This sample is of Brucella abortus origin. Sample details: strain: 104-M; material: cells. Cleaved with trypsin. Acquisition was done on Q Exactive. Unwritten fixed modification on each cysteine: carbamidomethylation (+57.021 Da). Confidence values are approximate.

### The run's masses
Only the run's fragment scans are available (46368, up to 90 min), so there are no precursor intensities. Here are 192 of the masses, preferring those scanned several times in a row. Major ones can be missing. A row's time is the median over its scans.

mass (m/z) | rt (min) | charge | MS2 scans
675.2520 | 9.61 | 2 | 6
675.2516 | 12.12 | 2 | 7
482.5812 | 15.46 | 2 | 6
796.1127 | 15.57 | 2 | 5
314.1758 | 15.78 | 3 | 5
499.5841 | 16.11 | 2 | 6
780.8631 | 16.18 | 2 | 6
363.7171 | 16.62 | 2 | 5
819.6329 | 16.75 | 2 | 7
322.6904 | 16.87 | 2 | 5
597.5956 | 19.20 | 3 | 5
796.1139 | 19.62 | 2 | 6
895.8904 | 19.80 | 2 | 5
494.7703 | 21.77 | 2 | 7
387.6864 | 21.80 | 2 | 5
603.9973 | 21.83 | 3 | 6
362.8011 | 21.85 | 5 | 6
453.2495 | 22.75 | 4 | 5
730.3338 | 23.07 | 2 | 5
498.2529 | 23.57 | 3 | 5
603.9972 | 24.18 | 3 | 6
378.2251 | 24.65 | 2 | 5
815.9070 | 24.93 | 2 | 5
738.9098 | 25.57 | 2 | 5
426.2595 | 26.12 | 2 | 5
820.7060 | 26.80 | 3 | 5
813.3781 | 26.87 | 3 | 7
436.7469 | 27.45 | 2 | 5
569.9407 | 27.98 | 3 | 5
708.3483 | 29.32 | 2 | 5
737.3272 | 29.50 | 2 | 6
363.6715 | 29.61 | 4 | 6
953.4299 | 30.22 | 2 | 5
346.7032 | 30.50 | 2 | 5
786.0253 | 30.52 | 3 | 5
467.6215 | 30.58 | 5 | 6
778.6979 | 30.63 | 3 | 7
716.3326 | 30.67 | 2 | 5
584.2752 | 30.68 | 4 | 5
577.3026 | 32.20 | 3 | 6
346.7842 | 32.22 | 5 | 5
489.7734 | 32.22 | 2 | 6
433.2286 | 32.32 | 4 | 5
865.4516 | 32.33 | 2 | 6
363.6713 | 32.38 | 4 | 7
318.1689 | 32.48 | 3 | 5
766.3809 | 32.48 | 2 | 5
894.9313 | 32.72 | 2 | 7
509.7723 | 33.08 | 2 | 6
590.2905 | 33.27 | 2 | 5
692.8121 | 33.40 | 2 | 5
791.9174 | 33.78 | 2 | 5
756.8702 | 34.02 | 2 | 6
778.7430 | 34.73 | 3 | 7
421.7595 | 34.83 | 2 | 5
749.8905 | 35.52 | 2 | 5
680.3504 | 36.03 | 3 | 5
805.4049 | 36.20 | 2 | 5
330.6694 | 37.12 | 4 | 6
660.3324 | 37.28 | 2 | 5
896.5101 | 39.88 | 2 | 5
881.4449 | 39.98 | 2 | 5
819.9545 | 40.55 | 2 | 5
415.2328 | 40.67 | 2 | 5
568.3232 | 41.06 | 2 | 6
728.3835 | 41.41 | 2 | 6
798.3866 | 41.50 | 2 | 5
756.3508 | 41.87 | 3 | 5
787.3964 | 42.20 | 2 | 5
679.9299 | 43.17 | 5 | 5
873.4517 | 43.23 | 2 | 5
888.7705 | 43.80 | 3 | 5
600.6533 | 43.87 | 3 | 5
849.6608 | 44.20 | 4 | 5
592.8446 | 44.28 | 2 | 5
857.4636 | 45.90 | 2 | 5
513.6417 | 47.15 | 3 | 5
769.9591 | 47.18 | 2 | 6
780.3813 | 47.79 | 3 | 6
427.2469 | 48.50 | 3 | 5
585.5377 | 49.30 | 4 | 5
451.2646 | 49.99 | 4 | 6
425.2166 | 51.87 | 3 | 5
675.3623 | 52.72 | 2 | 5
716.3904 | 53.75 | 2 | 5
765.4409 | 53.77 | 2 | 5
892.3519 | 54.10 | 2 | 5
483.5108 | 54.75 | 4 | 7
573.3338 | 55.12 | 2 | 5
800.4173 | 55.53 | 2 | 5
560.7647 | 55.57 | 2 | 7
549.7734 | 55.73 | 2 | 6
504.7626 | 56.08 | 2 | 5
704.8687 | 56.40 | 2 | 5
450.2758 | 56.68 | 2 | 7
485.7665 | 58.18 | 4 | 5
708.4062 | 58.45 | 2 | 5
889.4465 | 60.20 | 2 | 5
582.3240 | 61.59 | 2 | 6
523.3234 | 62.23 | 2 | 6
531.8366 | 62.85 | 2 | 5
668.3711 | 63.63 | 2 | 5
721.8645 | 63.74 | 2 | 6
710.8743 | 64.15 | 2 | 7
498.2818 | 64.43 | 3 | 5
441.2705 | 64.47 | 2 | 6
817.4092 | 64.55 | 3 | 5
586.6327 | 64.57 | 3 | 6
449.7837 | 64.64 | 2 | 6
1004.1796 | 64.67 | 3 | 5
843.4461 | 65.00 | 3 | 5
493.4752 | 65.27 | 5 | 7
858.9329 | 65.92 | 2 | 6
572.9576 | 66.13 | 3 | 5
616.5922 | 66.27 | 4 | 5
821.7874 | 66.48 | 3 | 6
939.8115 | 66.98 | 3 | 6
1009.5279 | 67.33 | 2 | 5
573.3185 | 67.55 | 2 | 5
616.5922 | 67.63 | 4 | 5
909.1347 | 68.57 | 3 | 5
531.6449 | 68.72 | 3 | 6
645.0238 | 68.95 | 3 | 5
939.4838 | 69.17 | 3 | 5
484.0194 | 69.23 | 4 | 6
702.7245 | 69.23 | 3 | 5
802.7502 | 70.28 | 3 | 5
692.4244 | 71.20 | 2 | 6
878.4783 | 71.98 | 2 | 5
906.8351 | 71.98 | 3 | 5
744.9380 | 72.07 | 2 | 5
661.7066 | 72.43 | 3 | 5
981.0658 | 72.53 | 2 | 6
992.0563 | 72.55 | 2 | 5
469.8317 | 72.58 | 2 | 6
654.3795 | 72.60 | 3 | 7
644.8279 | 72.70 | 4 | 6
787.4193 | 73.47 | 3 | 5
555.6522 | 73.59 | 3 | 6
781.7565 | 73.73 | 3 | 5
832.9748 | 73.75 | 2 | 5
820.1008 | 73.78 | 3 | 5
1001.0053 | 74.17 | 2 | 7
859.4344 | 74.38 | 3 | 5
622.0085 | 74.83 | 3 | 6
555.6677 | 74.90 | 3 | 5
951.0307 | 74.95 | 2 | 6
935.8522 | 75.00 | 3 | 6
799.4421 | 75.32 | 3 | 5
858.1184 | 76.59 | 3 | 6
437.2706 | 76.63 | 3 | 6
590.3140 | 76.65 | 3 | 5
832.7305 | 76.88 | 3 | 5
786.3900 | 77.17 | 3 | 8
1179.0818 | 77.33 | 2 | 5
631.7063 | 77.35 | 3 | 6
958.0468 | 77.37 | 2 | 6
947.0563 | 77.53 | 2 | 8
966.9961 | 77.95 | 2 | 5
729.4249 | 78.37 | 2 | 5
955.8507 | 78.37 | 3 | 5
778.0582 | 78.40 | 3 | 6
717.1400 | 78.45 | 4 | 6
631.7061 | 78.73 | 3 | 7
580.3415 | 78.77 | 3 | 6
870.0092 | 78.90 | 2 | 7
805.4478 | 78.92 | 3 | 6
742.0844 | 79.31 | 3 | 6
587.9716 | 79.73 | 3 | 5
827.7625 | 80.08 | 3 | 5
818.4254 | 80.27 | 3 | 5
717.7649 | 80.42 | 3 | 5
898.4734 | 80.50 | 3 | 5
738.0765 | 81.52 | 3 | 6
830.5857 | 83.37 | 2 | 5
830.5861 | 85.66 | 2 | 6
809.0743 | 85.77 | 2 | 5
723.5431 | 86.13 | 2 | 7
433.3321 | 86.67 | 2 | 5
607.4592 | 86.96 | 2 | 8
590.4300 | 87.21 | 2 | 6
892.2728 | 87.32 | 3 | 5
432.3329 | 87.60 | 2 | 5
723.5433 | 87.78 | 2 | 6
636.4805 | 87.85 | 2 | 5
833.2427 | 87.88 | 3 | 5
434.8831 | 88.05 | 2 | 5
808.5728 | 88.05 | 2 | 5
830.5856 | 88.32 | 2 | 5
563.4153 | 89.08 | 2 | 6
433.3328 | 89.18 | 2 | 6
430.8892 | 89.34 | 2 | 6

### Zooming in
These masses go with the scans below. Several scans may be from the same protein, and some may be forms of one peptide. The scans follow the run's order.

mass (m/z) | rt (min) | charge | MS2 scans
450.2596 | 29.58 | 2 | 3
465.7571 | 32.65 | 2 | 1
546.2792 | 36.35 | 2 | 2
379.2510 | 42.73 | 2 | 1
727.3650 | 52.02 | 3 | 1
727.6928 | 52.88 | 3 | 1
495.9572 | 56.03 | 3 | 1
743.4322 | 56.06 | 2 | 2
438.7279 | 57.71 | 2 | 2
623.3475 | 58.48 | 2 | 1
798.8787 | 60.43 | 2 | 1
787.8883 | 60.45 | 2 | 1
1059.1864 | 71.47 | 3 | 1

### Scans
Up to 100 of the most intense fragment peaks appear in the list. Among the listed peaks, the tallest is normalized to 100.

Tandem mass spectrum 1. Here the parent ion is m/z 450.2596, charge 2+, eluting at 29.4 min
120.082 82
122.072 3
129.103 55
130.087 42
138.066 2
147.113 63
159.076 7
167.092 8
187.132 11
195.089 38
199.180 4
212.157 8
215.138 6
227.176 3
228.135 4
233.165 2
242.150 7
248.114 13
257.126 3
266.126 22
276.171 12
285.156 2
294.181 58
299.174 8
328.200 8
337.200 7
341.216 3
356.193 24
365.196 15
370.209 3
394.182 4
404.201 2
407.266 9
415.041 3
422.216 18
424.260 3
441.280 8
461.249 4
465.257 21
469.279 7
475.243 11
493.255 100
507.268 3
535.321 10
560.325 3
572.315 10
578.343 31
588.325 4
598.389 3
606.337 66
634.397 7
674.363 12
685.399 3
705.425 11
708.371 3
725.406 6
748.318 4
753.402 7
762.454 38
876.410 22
First choice: HGAVGAIFK
Match probability: 99%
Other contenders: none in contention
Peak annotations:
- b6, 493.255
- Imm-F, 120.082
- b7, 606.337
- y1, 147.113
- y2, 294.181
- y1-18, 129.103
- y1-17, 130.087
- b2, 195.089
- y8, 762.454
- a7, 578.343
- b3, 266.126
- a6, 465.257
- b5, 422.216
- b4, 365.196
- b3-18, 248.114
- y2-18, 276.171
- y7, 705.425
- b6-18, 475.243
- y5, 535.321
- y3, 407.266
- AVGA internal, 299.174
- a2, 167.092
- b8, 753.402
- GAI internal, 242.150
- y6, 634.397
- a4, 337.200
- a8, 725.406
- GAV internal, 228.135
- b7-18, 588.325
- b5-18, 404.201
- GAVG internal, 285.156

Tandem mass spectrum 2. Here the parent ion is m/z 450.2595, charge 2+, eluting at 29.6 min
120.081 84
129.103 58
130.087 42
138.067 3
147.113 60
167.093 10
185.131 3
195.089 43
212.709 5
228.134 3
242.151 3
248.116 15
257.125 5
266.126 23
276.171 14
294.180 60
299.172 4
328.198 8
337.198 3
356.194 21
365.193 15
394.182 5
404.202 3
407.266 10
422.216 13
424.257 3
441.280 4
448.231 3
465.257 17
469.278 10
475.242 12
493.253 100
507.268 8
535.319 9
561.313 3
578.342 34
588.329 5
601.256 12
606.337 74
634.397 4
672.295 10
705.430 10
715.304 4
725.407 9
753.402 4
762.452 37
The same precursor as scan 1 and at about the same time. The peaks in common include scan 1's b7, b8, y1, y2, y3, y6, y7 and y8.
First choice: HGAVGAIFK
Match probability: 99%
Other contenders: none in contention
Peak annotations:
- b6, 493.253
- Imm-F, 120.081
- b7, 606.337
- y1, 147.113
- y2, 294.180
- y1-18, 129.103
- b2, 195.089
- y1-17, 130.087
- y8, 762.452
- a7, 578.342
- b3, 266.126
- a6, 465.257
- b3-18, 248.116
- b4, 365.193
- y2-18, 276.171
- b5, 422.216
- b6-18, 475.242
- y3, 407.266
- a2, 167.093
- y7, 705.430
- a8, 725.407
- b7-18, 588.329
- AVGA internal, 299.172
- b8, 753.402
- y6, 634.397
- GAV internal, 228.134
- GAI internal, 242.151
- b5-18, 404.202
- a4, 337.198

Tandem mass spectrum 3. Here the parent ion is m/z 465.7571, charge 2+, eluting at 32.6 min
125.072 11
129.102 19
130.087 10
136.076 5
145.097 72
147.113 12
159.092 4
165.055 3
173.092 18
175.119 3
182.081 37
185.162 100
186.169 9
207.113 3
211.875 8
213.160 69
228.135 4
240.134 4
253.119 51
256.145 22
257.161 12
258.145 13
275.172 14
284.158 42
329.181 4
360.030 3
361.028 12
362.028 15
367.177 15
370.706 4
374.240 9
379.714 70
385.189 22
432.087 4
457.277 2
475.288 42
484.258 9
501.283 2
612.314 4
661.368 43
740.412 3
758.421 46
First choice: TAPWTVQK
Match probability: 99%
Other contenders: none in contention
Peak annotations:
- a2, 145.097
- y6^2, 379.714
- y6, 758.421
- y5, 661.368
- y4, 475.288
- PWT internal, 385.189
- y1-18, 129.102
- b2, 173.092
- PWT-18 internal, 367.177
- y2, 275.172
- y2-17, 258.145
- y1, 147.113
- y2-18, 257.161
- y1-17, 130.087
- y3, 374.240
- PWTV internal, 484.258
- TVQ internal, 329.181
- y6-18^2, 370.706
- Imm-W, 159.092
- PWTVQ internal, 612.314
- VQ internal, 228.135
- y6-18, 740.412
- y4-18, 457.277

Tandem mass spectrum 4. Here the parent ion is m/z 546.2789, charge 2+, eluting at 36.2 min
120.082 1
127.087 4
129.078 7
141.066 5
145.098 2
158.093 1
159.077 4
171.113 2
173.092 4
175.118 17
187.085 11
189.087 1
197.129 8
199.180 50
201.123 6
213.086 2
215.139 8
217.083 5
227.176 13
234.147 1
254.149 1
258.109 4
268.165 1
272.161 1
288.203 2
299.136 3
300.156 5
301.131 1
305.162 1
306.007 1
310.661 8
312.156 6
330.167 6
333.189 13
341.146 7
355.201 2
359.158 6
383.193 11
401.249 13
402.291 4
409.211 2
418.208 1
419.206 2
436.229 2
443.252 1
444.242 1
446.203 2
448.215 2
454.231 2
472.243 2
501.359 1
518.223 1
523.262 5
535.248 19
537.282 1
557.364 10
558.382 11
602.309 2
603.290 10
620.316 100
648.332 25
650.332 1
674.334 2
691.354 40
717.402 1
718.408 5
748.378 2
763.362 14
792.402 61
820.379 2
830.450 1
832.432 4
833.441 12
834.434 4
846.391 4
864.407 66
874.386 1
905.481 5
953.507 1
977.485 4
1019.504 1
First choice: ADITAPSNFR
Match probability: 99%
Other contenders: none in contention
Peak annotations:
- y5, 620.316
- y7, 792.402
- y6, 691.354
- y1, 175.118
- b4-18, 383.193
- y5-17, 603.290
- IT internal, 215.139
- IT-18 internal, 197.129
- y5^2, 310.661
- DIT-18 internal, 312.156
- DIT internal, 330.167
- b3, 300.156
- y8, 905.481
- y4, 523.262
- a2, 159.077
- TA internal, 173.092
- PSN internal, 299.136
- y5-18, 602.309
- y3, 436.229
- b5-18, 454.231
- TA-28 internal, 145.098
- b5, 472.243
- PSNF internal, 446.203
- y6-17, 674.334
- y3-17, 419.206
- y8-18^2, 444.242
- a3, 272.161
- Imm-F, 120.082
- y1-17, 158.093
- y2-17, 305.162

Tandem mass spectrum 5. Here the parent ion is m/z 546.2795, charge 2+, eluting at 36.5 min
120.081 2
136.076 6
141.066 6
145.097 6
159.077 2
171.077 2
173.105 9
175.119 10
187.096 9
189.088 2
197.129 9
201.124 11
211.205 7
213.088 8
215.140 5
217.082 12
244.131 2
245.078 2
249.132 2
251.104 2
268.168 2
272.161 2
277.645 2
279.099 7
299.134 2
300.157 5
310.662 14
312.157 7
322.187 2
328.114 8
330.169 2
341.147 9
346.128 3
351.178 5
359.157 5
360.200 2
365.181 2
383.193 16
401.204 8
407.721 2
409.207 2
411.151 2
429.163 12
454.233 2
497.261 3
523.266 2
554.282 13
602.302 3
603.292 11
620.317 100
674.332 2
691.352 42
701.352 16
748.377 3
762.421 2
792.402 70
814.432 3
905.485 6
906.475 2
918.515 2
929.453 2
Same precursor as scan 4 and at about the same time. Recurring here: that scan's b3, y1, y4, y5, y5^2, y6, y7 and y8.
First choice: ADITAPSNFR
Match probability: 99%
Other contenders: none in contention
Peak annotations:
- y5, 620.317
- y7, 792.402
- y6, 691.352
- b4-18, 383.193
- y5^2, 310.662
- y5-17, 603.292
- y1, 175.119
- IT-18 internal, 197.129
- b4, 401.204
- DIT-18 internal, 312.157
- y8, 905.485
- IT internal, 215.140
- b3, 300.157
- y5-18, 602.302
- a2, 159.077
- b5-18, 454.233
- y4, 523.266
- DIT internal, 330.169
- Imm-F, 120.081
- y6-17, 674.332
- y2, 322.187
- PSN internal, 299.134
- a3, 272.161
Another precursor seems to contribute: YDIFGHGGAR/2 at m/z 546.77, with b2 279.099, y4 360.200, y5 497.261, y6 554.282, y7 701.352, y8 814.432

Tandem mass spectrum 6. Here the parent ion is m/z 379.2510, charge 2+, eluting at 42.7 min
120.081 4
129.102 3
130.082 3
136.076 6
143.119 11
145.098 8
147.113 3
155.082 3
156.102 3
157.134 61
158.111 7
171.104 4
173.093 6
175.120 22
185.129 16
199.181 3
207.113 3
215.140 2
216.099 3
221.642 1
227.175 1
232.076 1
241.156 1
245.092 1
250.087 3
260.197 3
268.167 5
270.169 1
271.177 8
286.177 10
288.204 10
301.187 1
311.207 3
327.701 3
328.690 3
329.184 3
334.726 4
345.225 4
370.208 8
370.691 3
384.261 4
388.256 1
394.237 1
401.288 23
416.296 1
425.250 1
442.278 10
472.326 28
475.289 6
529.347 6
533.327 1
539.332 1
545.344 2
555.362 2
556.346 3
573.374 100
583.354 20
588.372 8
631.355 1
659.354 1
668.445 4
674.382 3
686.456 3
First choice: ALTALIR
Match probability: 99%
Other contenders: none in contention
Peak annotations:
- y5, 573.374
- a2, 157.134
- y4, 472.326
- y3, 401.288
- y1, 175.120
- b2, 185.129
- b3, 286.177
- y2, 288.204
- TA-28 internal, 145.098
- y2-17, 271.177
- TA internal, 173.093
- b3-18, 268.167
- y6-18^2, 334.726
- y3-17, 384.261
- y6-18, 668.445
- LI-28 internal, 199.181
- y6, 686.456
- TA-18 internal, 155.082
- y5-17, 556.346
- LT internal, 215.140
- y5-18, 555.362
- LI internal, 227.175

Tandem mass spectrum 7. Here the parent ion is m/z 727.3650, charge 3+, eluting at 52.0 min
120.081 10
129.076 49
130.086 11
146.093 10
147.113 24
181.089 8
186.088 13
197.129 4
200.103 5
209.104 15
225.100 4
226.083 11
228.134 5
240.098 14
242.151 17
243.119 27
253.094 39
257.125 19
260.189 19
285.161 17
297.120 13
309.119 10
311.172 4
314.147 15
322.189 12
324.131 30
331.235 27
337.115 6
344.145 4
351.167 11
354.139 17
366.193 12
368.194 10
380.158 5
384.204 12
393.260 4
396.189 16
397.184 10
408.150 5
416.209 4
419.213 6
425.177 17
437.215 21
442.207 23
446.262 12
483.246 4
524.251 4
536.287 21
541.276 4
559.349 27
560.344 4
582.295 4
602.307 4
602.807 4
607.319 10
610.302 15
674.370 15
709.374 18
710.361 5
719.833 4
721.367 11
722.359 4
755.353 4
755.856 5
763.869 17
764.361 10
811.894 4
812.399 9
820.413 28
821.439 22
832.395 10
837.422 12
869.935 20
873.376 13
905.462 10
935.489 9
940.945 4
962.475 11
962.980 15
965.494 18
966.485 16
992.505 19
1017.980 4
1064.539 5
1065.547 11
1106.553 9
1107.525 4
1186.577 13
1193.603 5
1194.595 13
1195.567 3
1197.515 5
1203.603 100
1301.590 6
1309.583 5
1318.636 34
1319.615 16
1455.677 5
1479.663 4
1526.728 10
First choice: GAQNAVIAHDPNGNFDLDALK
Match probability: 99%
Other contenders: none in contention
Peak annotations:
- y11, 1203.603
- HD internal, 253.094
- y12, 1318.636
- AHD internal, 324.131
- y15^2, 820.413
- y3, 331.235
- y5, 559.349
- y1, 147.113
- b5, 442.207
- y7, 821.439
- IAHD internal, 437.215
- y16^2, 869.935
- b3, 257.125
- y9, 992.505
- y14^2, 763.869
- b5-17, 425.177
- b4-17, 354.139
- AH internal, 209.104
- y6, 674.370
- AQN internal, 314.147
- y18^2 iso1, 962.980
- b3-17, 240.098
- y11-17, 1186.577
- NA internal, 186.088
- y4, 446.262
- IAH internal, 322.189
- precursor-18^3, 721.367
- y18^2, 962.475
- y1-17, 130.086
- y14, 1526.728
- y17^2, 905.462
- Imm-F, 120.081
- y10, 1106.553
- y8, 935.489
- y12-17, 1301.590
- y13, 1455.677
- AQ internal, 200.103
- y14-17^2 iso1, 755.856
- y13-17^2, 719.833
- y15-17^2, 811.894
- HD-28 internal, 225.100
- y14-17^2, 755.353
- b6-17, 524.251
- DLD internal, 344.145
- y11^2 iso1, 602.807
- b6, 541.276
- y11^2, 602.307
Another precursor seems to contribute: HFVPEVQQVEQI/2 at m/z 726.88, with b3 384.204, b5 610.302, b6 709.374, b10 1193.603

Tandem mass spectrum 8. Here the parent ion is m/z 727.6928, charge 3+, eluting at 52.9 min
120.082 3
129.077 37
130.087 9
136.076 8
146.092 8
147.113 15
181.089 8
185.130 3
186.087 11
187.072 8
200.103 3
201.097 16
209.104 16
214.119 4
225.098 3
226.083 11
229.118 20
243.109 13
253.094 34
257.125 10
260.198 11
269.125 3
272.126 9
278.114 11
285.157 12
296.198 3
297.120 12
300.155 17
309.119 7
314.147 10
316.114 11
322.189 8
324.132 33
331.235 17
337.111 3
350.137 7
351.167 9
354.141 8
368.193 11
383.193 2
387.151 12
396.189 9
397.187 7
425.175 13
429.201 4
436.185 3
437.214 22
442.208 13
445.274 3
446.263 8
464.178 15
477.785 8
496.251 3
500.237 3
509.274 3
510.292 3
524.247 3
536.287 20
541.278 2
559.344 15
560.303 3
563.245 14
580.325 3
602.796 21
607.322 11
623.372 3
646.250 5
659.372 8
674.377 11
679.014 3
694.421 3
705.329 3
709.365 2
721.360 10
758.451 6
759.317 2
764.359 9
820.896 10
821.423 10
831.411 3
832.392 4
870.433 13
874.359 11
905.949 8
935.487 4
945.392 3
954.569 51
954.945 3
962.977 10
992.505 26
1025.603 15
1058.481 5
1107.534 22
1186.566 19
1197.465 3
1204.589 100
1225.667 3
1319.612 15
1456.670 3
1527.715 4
Against scan 7, this peptide measures about 0.98 Da heavier. Shared peaks include that scan's b6, y1, y3, y4, y5, y6, y8 and y9. Moved by the same mass, divided by the ion's charge: that scan's y10 to 1107.534, y11 to 1204.589, y11^2 to 602.796, y12 to 1319.612, y13 to 1456.670.
First choice: GAQNAVIAHDPN[Deamidated]GNFDLDALK
Match probability: 99%
Other contenders: none in contention
Peak annotations:
- y11, 1204.589
- AHD internal, 324.132
- y9, 992.505
- IAHD internal, 437.214
- y10, 1107.534
- y11^2, 602.796
- y11-18, 1186.566
- y3, 331.235
- LDA internal, 300.155
- y5, 559.344
- y1, 147.113
- y12, 1319.612
- b5, 442.208
- b5-17, 425.175
- y16^2, 870.433
- NAV internal, 285.157
- y6, 674.377
- y2, 260.198
- y15^2, 820.896
- b3, 257.125
- AQN internal, 314.147
- y18^2, 962.977
- y1-17, 130.087
- y14^2, 764.359
- b4-17, 354.141
- y4, 446.263
- IAH internal, 322.189
- y17^2, 905.949
- PN[Deamidated]GNFD internal, 646.250
- y8, 935.487
- y14, 1527.715
- y13, 1456.670
- Imm-F, 120.082
- b6-17, 524.247
- b6, 541.278

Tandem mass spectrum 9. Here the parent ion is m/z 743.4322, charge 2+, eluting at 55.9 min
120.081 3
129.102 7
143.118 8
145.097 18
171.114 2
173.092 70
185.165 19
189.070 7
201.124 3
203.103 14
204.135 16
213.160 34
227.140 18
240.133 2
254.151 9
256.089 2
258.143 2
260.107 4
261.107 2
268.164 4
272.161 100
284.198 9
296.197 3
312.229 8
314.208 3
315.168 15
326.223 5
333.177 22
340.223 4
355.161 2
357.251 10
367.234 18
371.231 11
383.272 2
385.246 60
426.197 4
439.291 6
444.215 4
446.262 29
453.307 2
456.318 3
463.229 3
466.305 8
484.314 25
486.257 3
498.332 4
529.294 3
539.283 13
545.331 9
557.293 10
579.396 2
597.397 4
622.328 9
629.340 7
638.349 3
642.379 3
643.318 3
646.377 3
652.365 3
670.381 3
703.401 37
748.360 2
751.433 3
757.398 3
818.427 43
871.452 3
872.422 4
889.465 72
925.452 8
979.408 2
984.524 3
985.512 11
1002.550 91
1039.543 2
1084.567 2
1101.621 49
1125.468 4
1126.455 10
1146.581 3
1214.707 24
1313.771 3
First choice: TAVLVLADGTVIEGK
Match probability: 99%
Other contenders: none in contention
Peak annotations:
- b3, 272.161
- y10, 1002.550
- y9, 889.465
- b2, 173.092
- b4, 385.246
- y11, 1101.621
- y8, 818.427
- y7, 703.401
- VL internal, 213.160
- y4, 446.262
- b5, 484.314
- y12, 1214.707
- y3, 333.177
- VL-28 internal, 185.165
- a2, 145.097
- b4-18, 367.234
- y2, 204.135
- y3-18, 315.168
- GTVI internal, 371.231
- a4, 357.251
- b3-18, 254.151
- AVL internal, 284.198
- y5, 545.331
- VLV internal, 312.229
- b5-18, 466.305
- AV-28 internal, 143.118
- y1-18, 129.102
- b6, 597.397
- TVI-18 internal, 296.197
- a5, 456.318
- y6, 646.377
- y9-18, 871.452
- TVI internal, 314.208
- y13, 1313.771
- TV internal, 201.124
- AV internal, 171.114
- GTV internal, 258.143
- GTV-18 internal, 240.133

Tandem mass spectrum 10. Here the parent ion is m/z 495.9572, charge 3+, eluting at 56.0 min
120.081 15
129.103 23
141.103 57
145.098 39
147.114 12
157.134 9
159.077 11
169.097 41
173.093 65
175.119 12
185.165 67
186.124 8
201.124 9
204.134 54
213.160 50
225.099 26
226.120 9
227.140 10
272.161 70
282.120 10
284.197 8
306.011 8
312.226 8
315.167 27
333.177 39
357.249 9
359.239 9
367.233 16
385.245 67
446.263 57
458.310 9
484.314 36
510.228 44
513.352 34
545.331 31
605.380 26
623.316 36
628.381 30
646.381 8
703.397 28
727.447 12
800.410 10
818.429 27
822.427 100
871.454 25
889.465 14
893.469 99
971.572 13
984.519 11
The same neutral mass as scan 9, at another charge and at about the same time. Recurring here: scan 9's y2, y3, y4, y5, y6, y7, y8 and y9.
First choice: TAVLVLADGTVIEGK
Match probability: 99%
Other contenders: none in contention
Peak annotations:
- b3, 272.161
- b4, 385.245
- VL-28 internal, 185.165
- b2, 173.093
- y4, 446.263
- y2, 204.134
- VL internal, 213.160
- a2, 145.098
- y3, 333.177
- b5, 484.314
- y5, 545.331
- y7, 703.397
- y8, 818.429
- y3-18, 315.167
- y9-18, 871.454
- y1-18, 129.103
- b4-18, 367.233
- y9, 889.465
- y1, 147.114
- GT internal, 159.077
- y8-18, 800.410
- a4, 357.249
- TV internal, 201.124
- AVL internal, 284.197
- y6, 646.381
- VLV internal, 312.226
- y2-18, 186.124
Another precursor seems to contribute: SHGLDIVSGGTDNHLMLVDLRPK/5 at m/z 495.66, with b2 225.099, b3 282.120, y4 513.352, b6 623.316, y5 628.381, y6 727.447, y8 971.572

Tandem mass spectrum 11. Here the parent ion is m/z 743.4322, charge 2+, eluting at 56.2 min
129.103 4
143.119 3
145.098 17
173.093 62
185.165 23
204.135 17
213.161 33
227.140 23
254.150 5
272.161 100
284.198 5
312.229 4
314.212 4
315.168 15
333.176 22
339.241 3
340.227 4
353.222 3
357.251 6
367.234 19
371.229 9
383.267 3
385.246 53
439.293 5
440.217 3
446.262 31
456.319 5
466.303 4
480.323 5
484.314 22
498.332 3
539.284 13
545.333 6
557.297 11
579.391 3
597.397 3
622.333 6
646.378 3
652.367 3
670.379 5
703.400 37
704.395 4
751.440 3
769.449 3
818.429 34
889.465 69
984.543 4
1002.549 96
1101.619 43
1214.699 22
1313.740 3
The same precursor as scan 9 and at about the same time. Shared peaks include scan 9's y5, y6, y7, y8, y9, y10, y11 and y12.
First choice: TAVLVLADGTVIEGK
Match probability: 99%
Other contenders: none in contention
Peak annotations:
- b3, 272.161
- y10, 1002.549
- y9, 889.465
- b2, 173.093
- b4, 385.246
- y11, 1101.619
- y7, 703.400
- y8, 818.429
- VL internal, 213.161
- y4, 446.262
- VL-28 internal, 185.165
- y3, 333.176
- y12, 1214.699
- b5, 484.314
- b4-18, 367.234
- a2, 145.098
- y2, 204.135
- y3-18, 315.168
- GTVI internal, 371.229
- a4, 357.251
- y5, 545.333
- b3-18, 254.150
- AVL internal, 284.198
- a5, 456.319
- VLV internal, 312.229
- b5-18, 466.303
- y10-18, 984.543
- y1-18, 129.103
- b6-18, 579.391
- y6, 646.378
- b6, 597.397
- AVLV internal, 383.267

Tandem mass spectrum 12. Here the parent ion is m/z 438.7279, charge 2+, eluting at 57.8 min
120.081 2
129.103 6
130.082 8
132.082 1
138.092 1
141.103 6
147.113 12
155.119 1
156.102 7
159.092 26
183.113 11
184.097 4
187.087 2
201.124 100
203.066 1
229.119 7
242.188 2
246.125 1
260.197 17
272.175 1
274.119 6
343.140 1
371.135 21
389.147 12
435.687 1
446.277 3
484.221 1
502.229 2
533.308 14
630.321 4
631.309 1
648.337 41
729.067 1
First choice: DLDSWLK
Match probability: 99%
Other contenders: none in contention
Peak annotations:
- a2, 201.124
- y5, 648.337
- Imm-W, 159.092
- DSW-18 internal, 371.135
- y2, 260.197
- y4, 533.308
- DSW internal, 389.147
- y1, 147.113
- b2, 229.119
- SW internal, 274.119
- y1-18, 129.103
- y5-18, 630.321
- y3, 446.277
- LDSW internal, 502.229
- y2-18, 242.188
- y5-17, 631.309
- SW-28 internal, 246.125
- DS internal, 203.066

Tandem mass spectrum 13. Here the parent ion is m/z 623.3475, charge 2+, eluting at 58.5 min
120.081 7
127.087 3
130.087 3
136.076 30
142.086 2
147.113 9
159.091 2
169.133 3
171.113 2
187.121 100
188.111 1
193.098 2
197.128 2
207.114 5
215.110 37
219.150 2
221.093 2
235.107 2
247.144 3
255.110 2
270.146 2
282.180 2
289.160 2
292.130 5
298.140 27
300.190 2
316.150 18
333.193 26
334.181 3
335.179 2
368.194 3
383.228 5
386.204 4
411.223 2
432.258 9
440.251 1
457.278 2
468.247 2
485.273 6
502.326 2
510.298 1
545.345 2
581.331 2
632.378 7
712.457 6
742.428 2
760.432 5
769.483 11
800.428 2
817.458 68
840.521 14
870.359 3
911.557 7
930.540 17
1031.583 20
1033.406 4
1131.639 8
First choice: DVTIGQSLVWK
Match probability: 99%
Other contenders: none in contention
Peak annotations:
- y7, 817.458
- b3-18, 298.140
- y2, 333.193
- y9, 1031.583
- b3, 316.150
- y8, 930.540
- y3, 432.258
- y1, 147.113
- y5, 632.378
- y6, 760.432
- IGQS internal, 386.204
- y1-17, 130.087
- y4, 545.345
- b4-18, 411.223
- SLV-18 internal, 282.180
- Imm-W, 159.091
- y6-18, 742.428
- SLV internal, 300.190
- y7-17, 800.428
- b5-18, 468.247
Another precursor seems to contribute: IGYAAGPIELIK/2 at m/z 622.87, with b2 171.113, y4 502.326, y6 712.457, y7 769.483, y8 840.521, y9 911.557, y11 1131.639

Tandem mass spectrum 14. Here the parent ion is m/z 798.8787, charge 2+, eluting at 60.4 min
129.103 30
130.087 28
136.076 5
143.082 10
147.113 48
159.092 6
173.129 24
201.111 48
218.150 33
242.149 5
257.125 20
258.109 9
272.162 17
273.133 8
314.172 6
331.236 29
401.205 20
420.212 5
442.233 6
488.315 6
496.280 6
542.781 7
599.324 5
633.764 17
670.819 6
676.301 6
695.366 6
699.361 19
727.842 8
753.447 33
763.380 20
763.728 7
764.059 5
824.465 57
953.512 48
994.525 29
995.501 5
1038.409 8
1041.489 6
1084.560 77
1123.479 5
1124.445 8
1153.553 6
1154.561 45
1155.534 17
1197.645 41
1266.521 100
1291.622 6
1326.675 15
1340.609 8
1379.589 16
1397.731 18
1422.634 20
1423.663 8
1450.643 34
First choice: AANWCGLENLDLAK plus a sodium ion in place of a proton (+21.982 Da), site not determined
Match probability: 90%
Other contenders: none in contention
Peak annotations:
- b11, 1266.521
- y1, 147.113
- y10, 1154.561
- b13, 1450.643
- y2, 218.150
- y1-18, 129.103
- y9, 994.525
- y3, 331.236
- y1-17, 130.087
- b3, 257.125
- b12, 1379.589
- b2, 143.082
- y12^2, 727.842
- y11^2, 670.819
- y6, 695.366
- Imm-W, 159.092

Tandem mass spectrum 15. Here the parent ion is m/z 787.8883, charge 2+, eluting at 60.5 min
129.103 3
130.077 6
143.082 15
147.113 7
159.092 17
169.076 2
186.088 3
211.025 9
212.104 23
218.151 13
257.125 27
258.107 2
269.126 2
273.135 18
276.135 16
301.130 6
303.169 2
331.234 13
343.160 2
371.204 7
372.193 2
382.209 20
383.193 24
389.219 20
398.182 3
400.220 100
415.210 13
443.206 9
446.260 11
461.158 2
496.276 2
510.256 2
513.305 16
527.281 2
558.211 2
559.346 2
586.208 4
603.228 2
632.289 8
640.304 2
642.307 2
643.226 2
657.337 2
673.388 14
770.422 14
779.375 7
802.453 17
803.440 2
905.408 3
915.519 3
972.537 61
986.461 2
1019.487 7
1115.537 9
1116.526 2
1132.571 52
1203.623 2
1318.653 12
Compared with scan 14, the neutral mass is about 21.98 Da lighter. Recurring here: scan 14's b2, b3, y1, y2 and y3. Shifted by that mass: scan 14's y6 to 673.388, y9 to 972.537, y10 to 1132.571.
First choice: AANWCGLENLDLAK
Match probability: 99%
Other contenders: none in contention
Peak annotations:
- y9, 972.537
- y10, 1132.571
- b3, 257.125
- NW-28 internal, 273.135
- Imm-W, 159.092
- b2, 143.082
- y6, 673.388
- y2, 218.151
- a4, 415.210
- y3, 331.234
- y11, 1318.653
- y4, 446.260
- b4, 443.206
- y10-17, 1115.537
- y1, 147.113
- precursor-17^2, 779.375
- NW internal, 301.130
- b5-17, 586.208
- y8, 915.519
- y1-18, 129.103
- AN internal, 186.088
- y5, 559.346
- NWC internal, 461.158
- b6-17, 643.226
- NLD internal, 343.160
- b5, 603.228

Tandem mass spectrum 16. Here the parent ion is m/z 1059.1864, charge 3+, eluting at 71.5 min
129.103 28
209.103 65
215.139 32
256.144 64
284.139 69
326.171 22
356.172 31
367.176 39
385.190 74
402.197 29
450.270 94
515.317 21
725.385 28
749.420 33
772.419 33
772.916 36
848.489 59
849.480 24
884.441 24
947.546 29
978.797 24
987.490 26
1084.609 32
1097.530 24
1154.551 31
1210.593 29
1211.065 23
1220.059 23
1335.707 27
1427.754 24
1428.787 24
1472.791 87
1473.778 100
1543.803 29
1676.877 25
First choice: ELPWTLQDGYGEQDAPQYHVVALDFGVK
Match probability: 90%
Other contenders: none in contention
Peak annotations:
- y4, 450.270
- y13, 1472.791
- PWT internal, 385.190
- y8, 848.489
- PWT-18 internal, 367.176
- y14^2 iso1, 772.916
- y14^2, 772.419
- y7, 749.420
- a2, 215.139
- y10, 1084.609
- y21^2, 1154.551
- y9, 947.546
- y1-18, 129.103

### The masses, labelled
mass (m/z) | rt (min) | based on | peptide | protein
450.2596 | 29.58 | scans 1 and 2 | HGAVGAIFK | carA
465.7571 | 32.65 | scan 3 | TAPWTVQK | carA
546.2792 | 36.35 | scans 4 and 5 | ADITAPSNFR | carA
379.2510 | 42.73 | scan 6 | ALTALIR | carA
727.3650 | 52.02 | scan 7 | GAQNAVIAHDPNGNFDLDALK | carA
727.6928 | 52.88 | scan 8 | GAQNAVIAHDPN[Deamidated]GNFDLDALK | carA
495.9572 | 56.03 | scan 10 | TAVLVLADGTVIEGK | carA
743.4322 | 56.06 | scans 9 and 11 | TAVLVLADGTVIEGK | carA
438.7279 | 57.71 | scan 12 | DLDSWLK | carA
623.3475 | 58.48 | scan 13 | DVTIGQSLVWK | carA
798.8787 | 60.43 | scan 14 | AANWCGLENLDLAK with a sodium ion in place of a proton (+21.982 Da); the site is not settled | carA
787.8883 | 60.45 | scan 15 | AANWCGLENLDLAK | carA
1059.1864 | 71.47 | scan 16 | ELPWTLQDGYGEQDAPQYHVVALDFGVK | carA

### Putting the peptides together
- Scans 1, 2, 3, 4, 5, 6, 7, 8, 9, 10, 11, 12, 13, 14, 15 and 16: 10 peptides of Carbamoyl phosphate synthase small chain (carA, Q57C28). These scans cover residues 8-15, 17-31, 92-110, 114-120, 134-140, 143-163 and 166-218 of its 407 residues.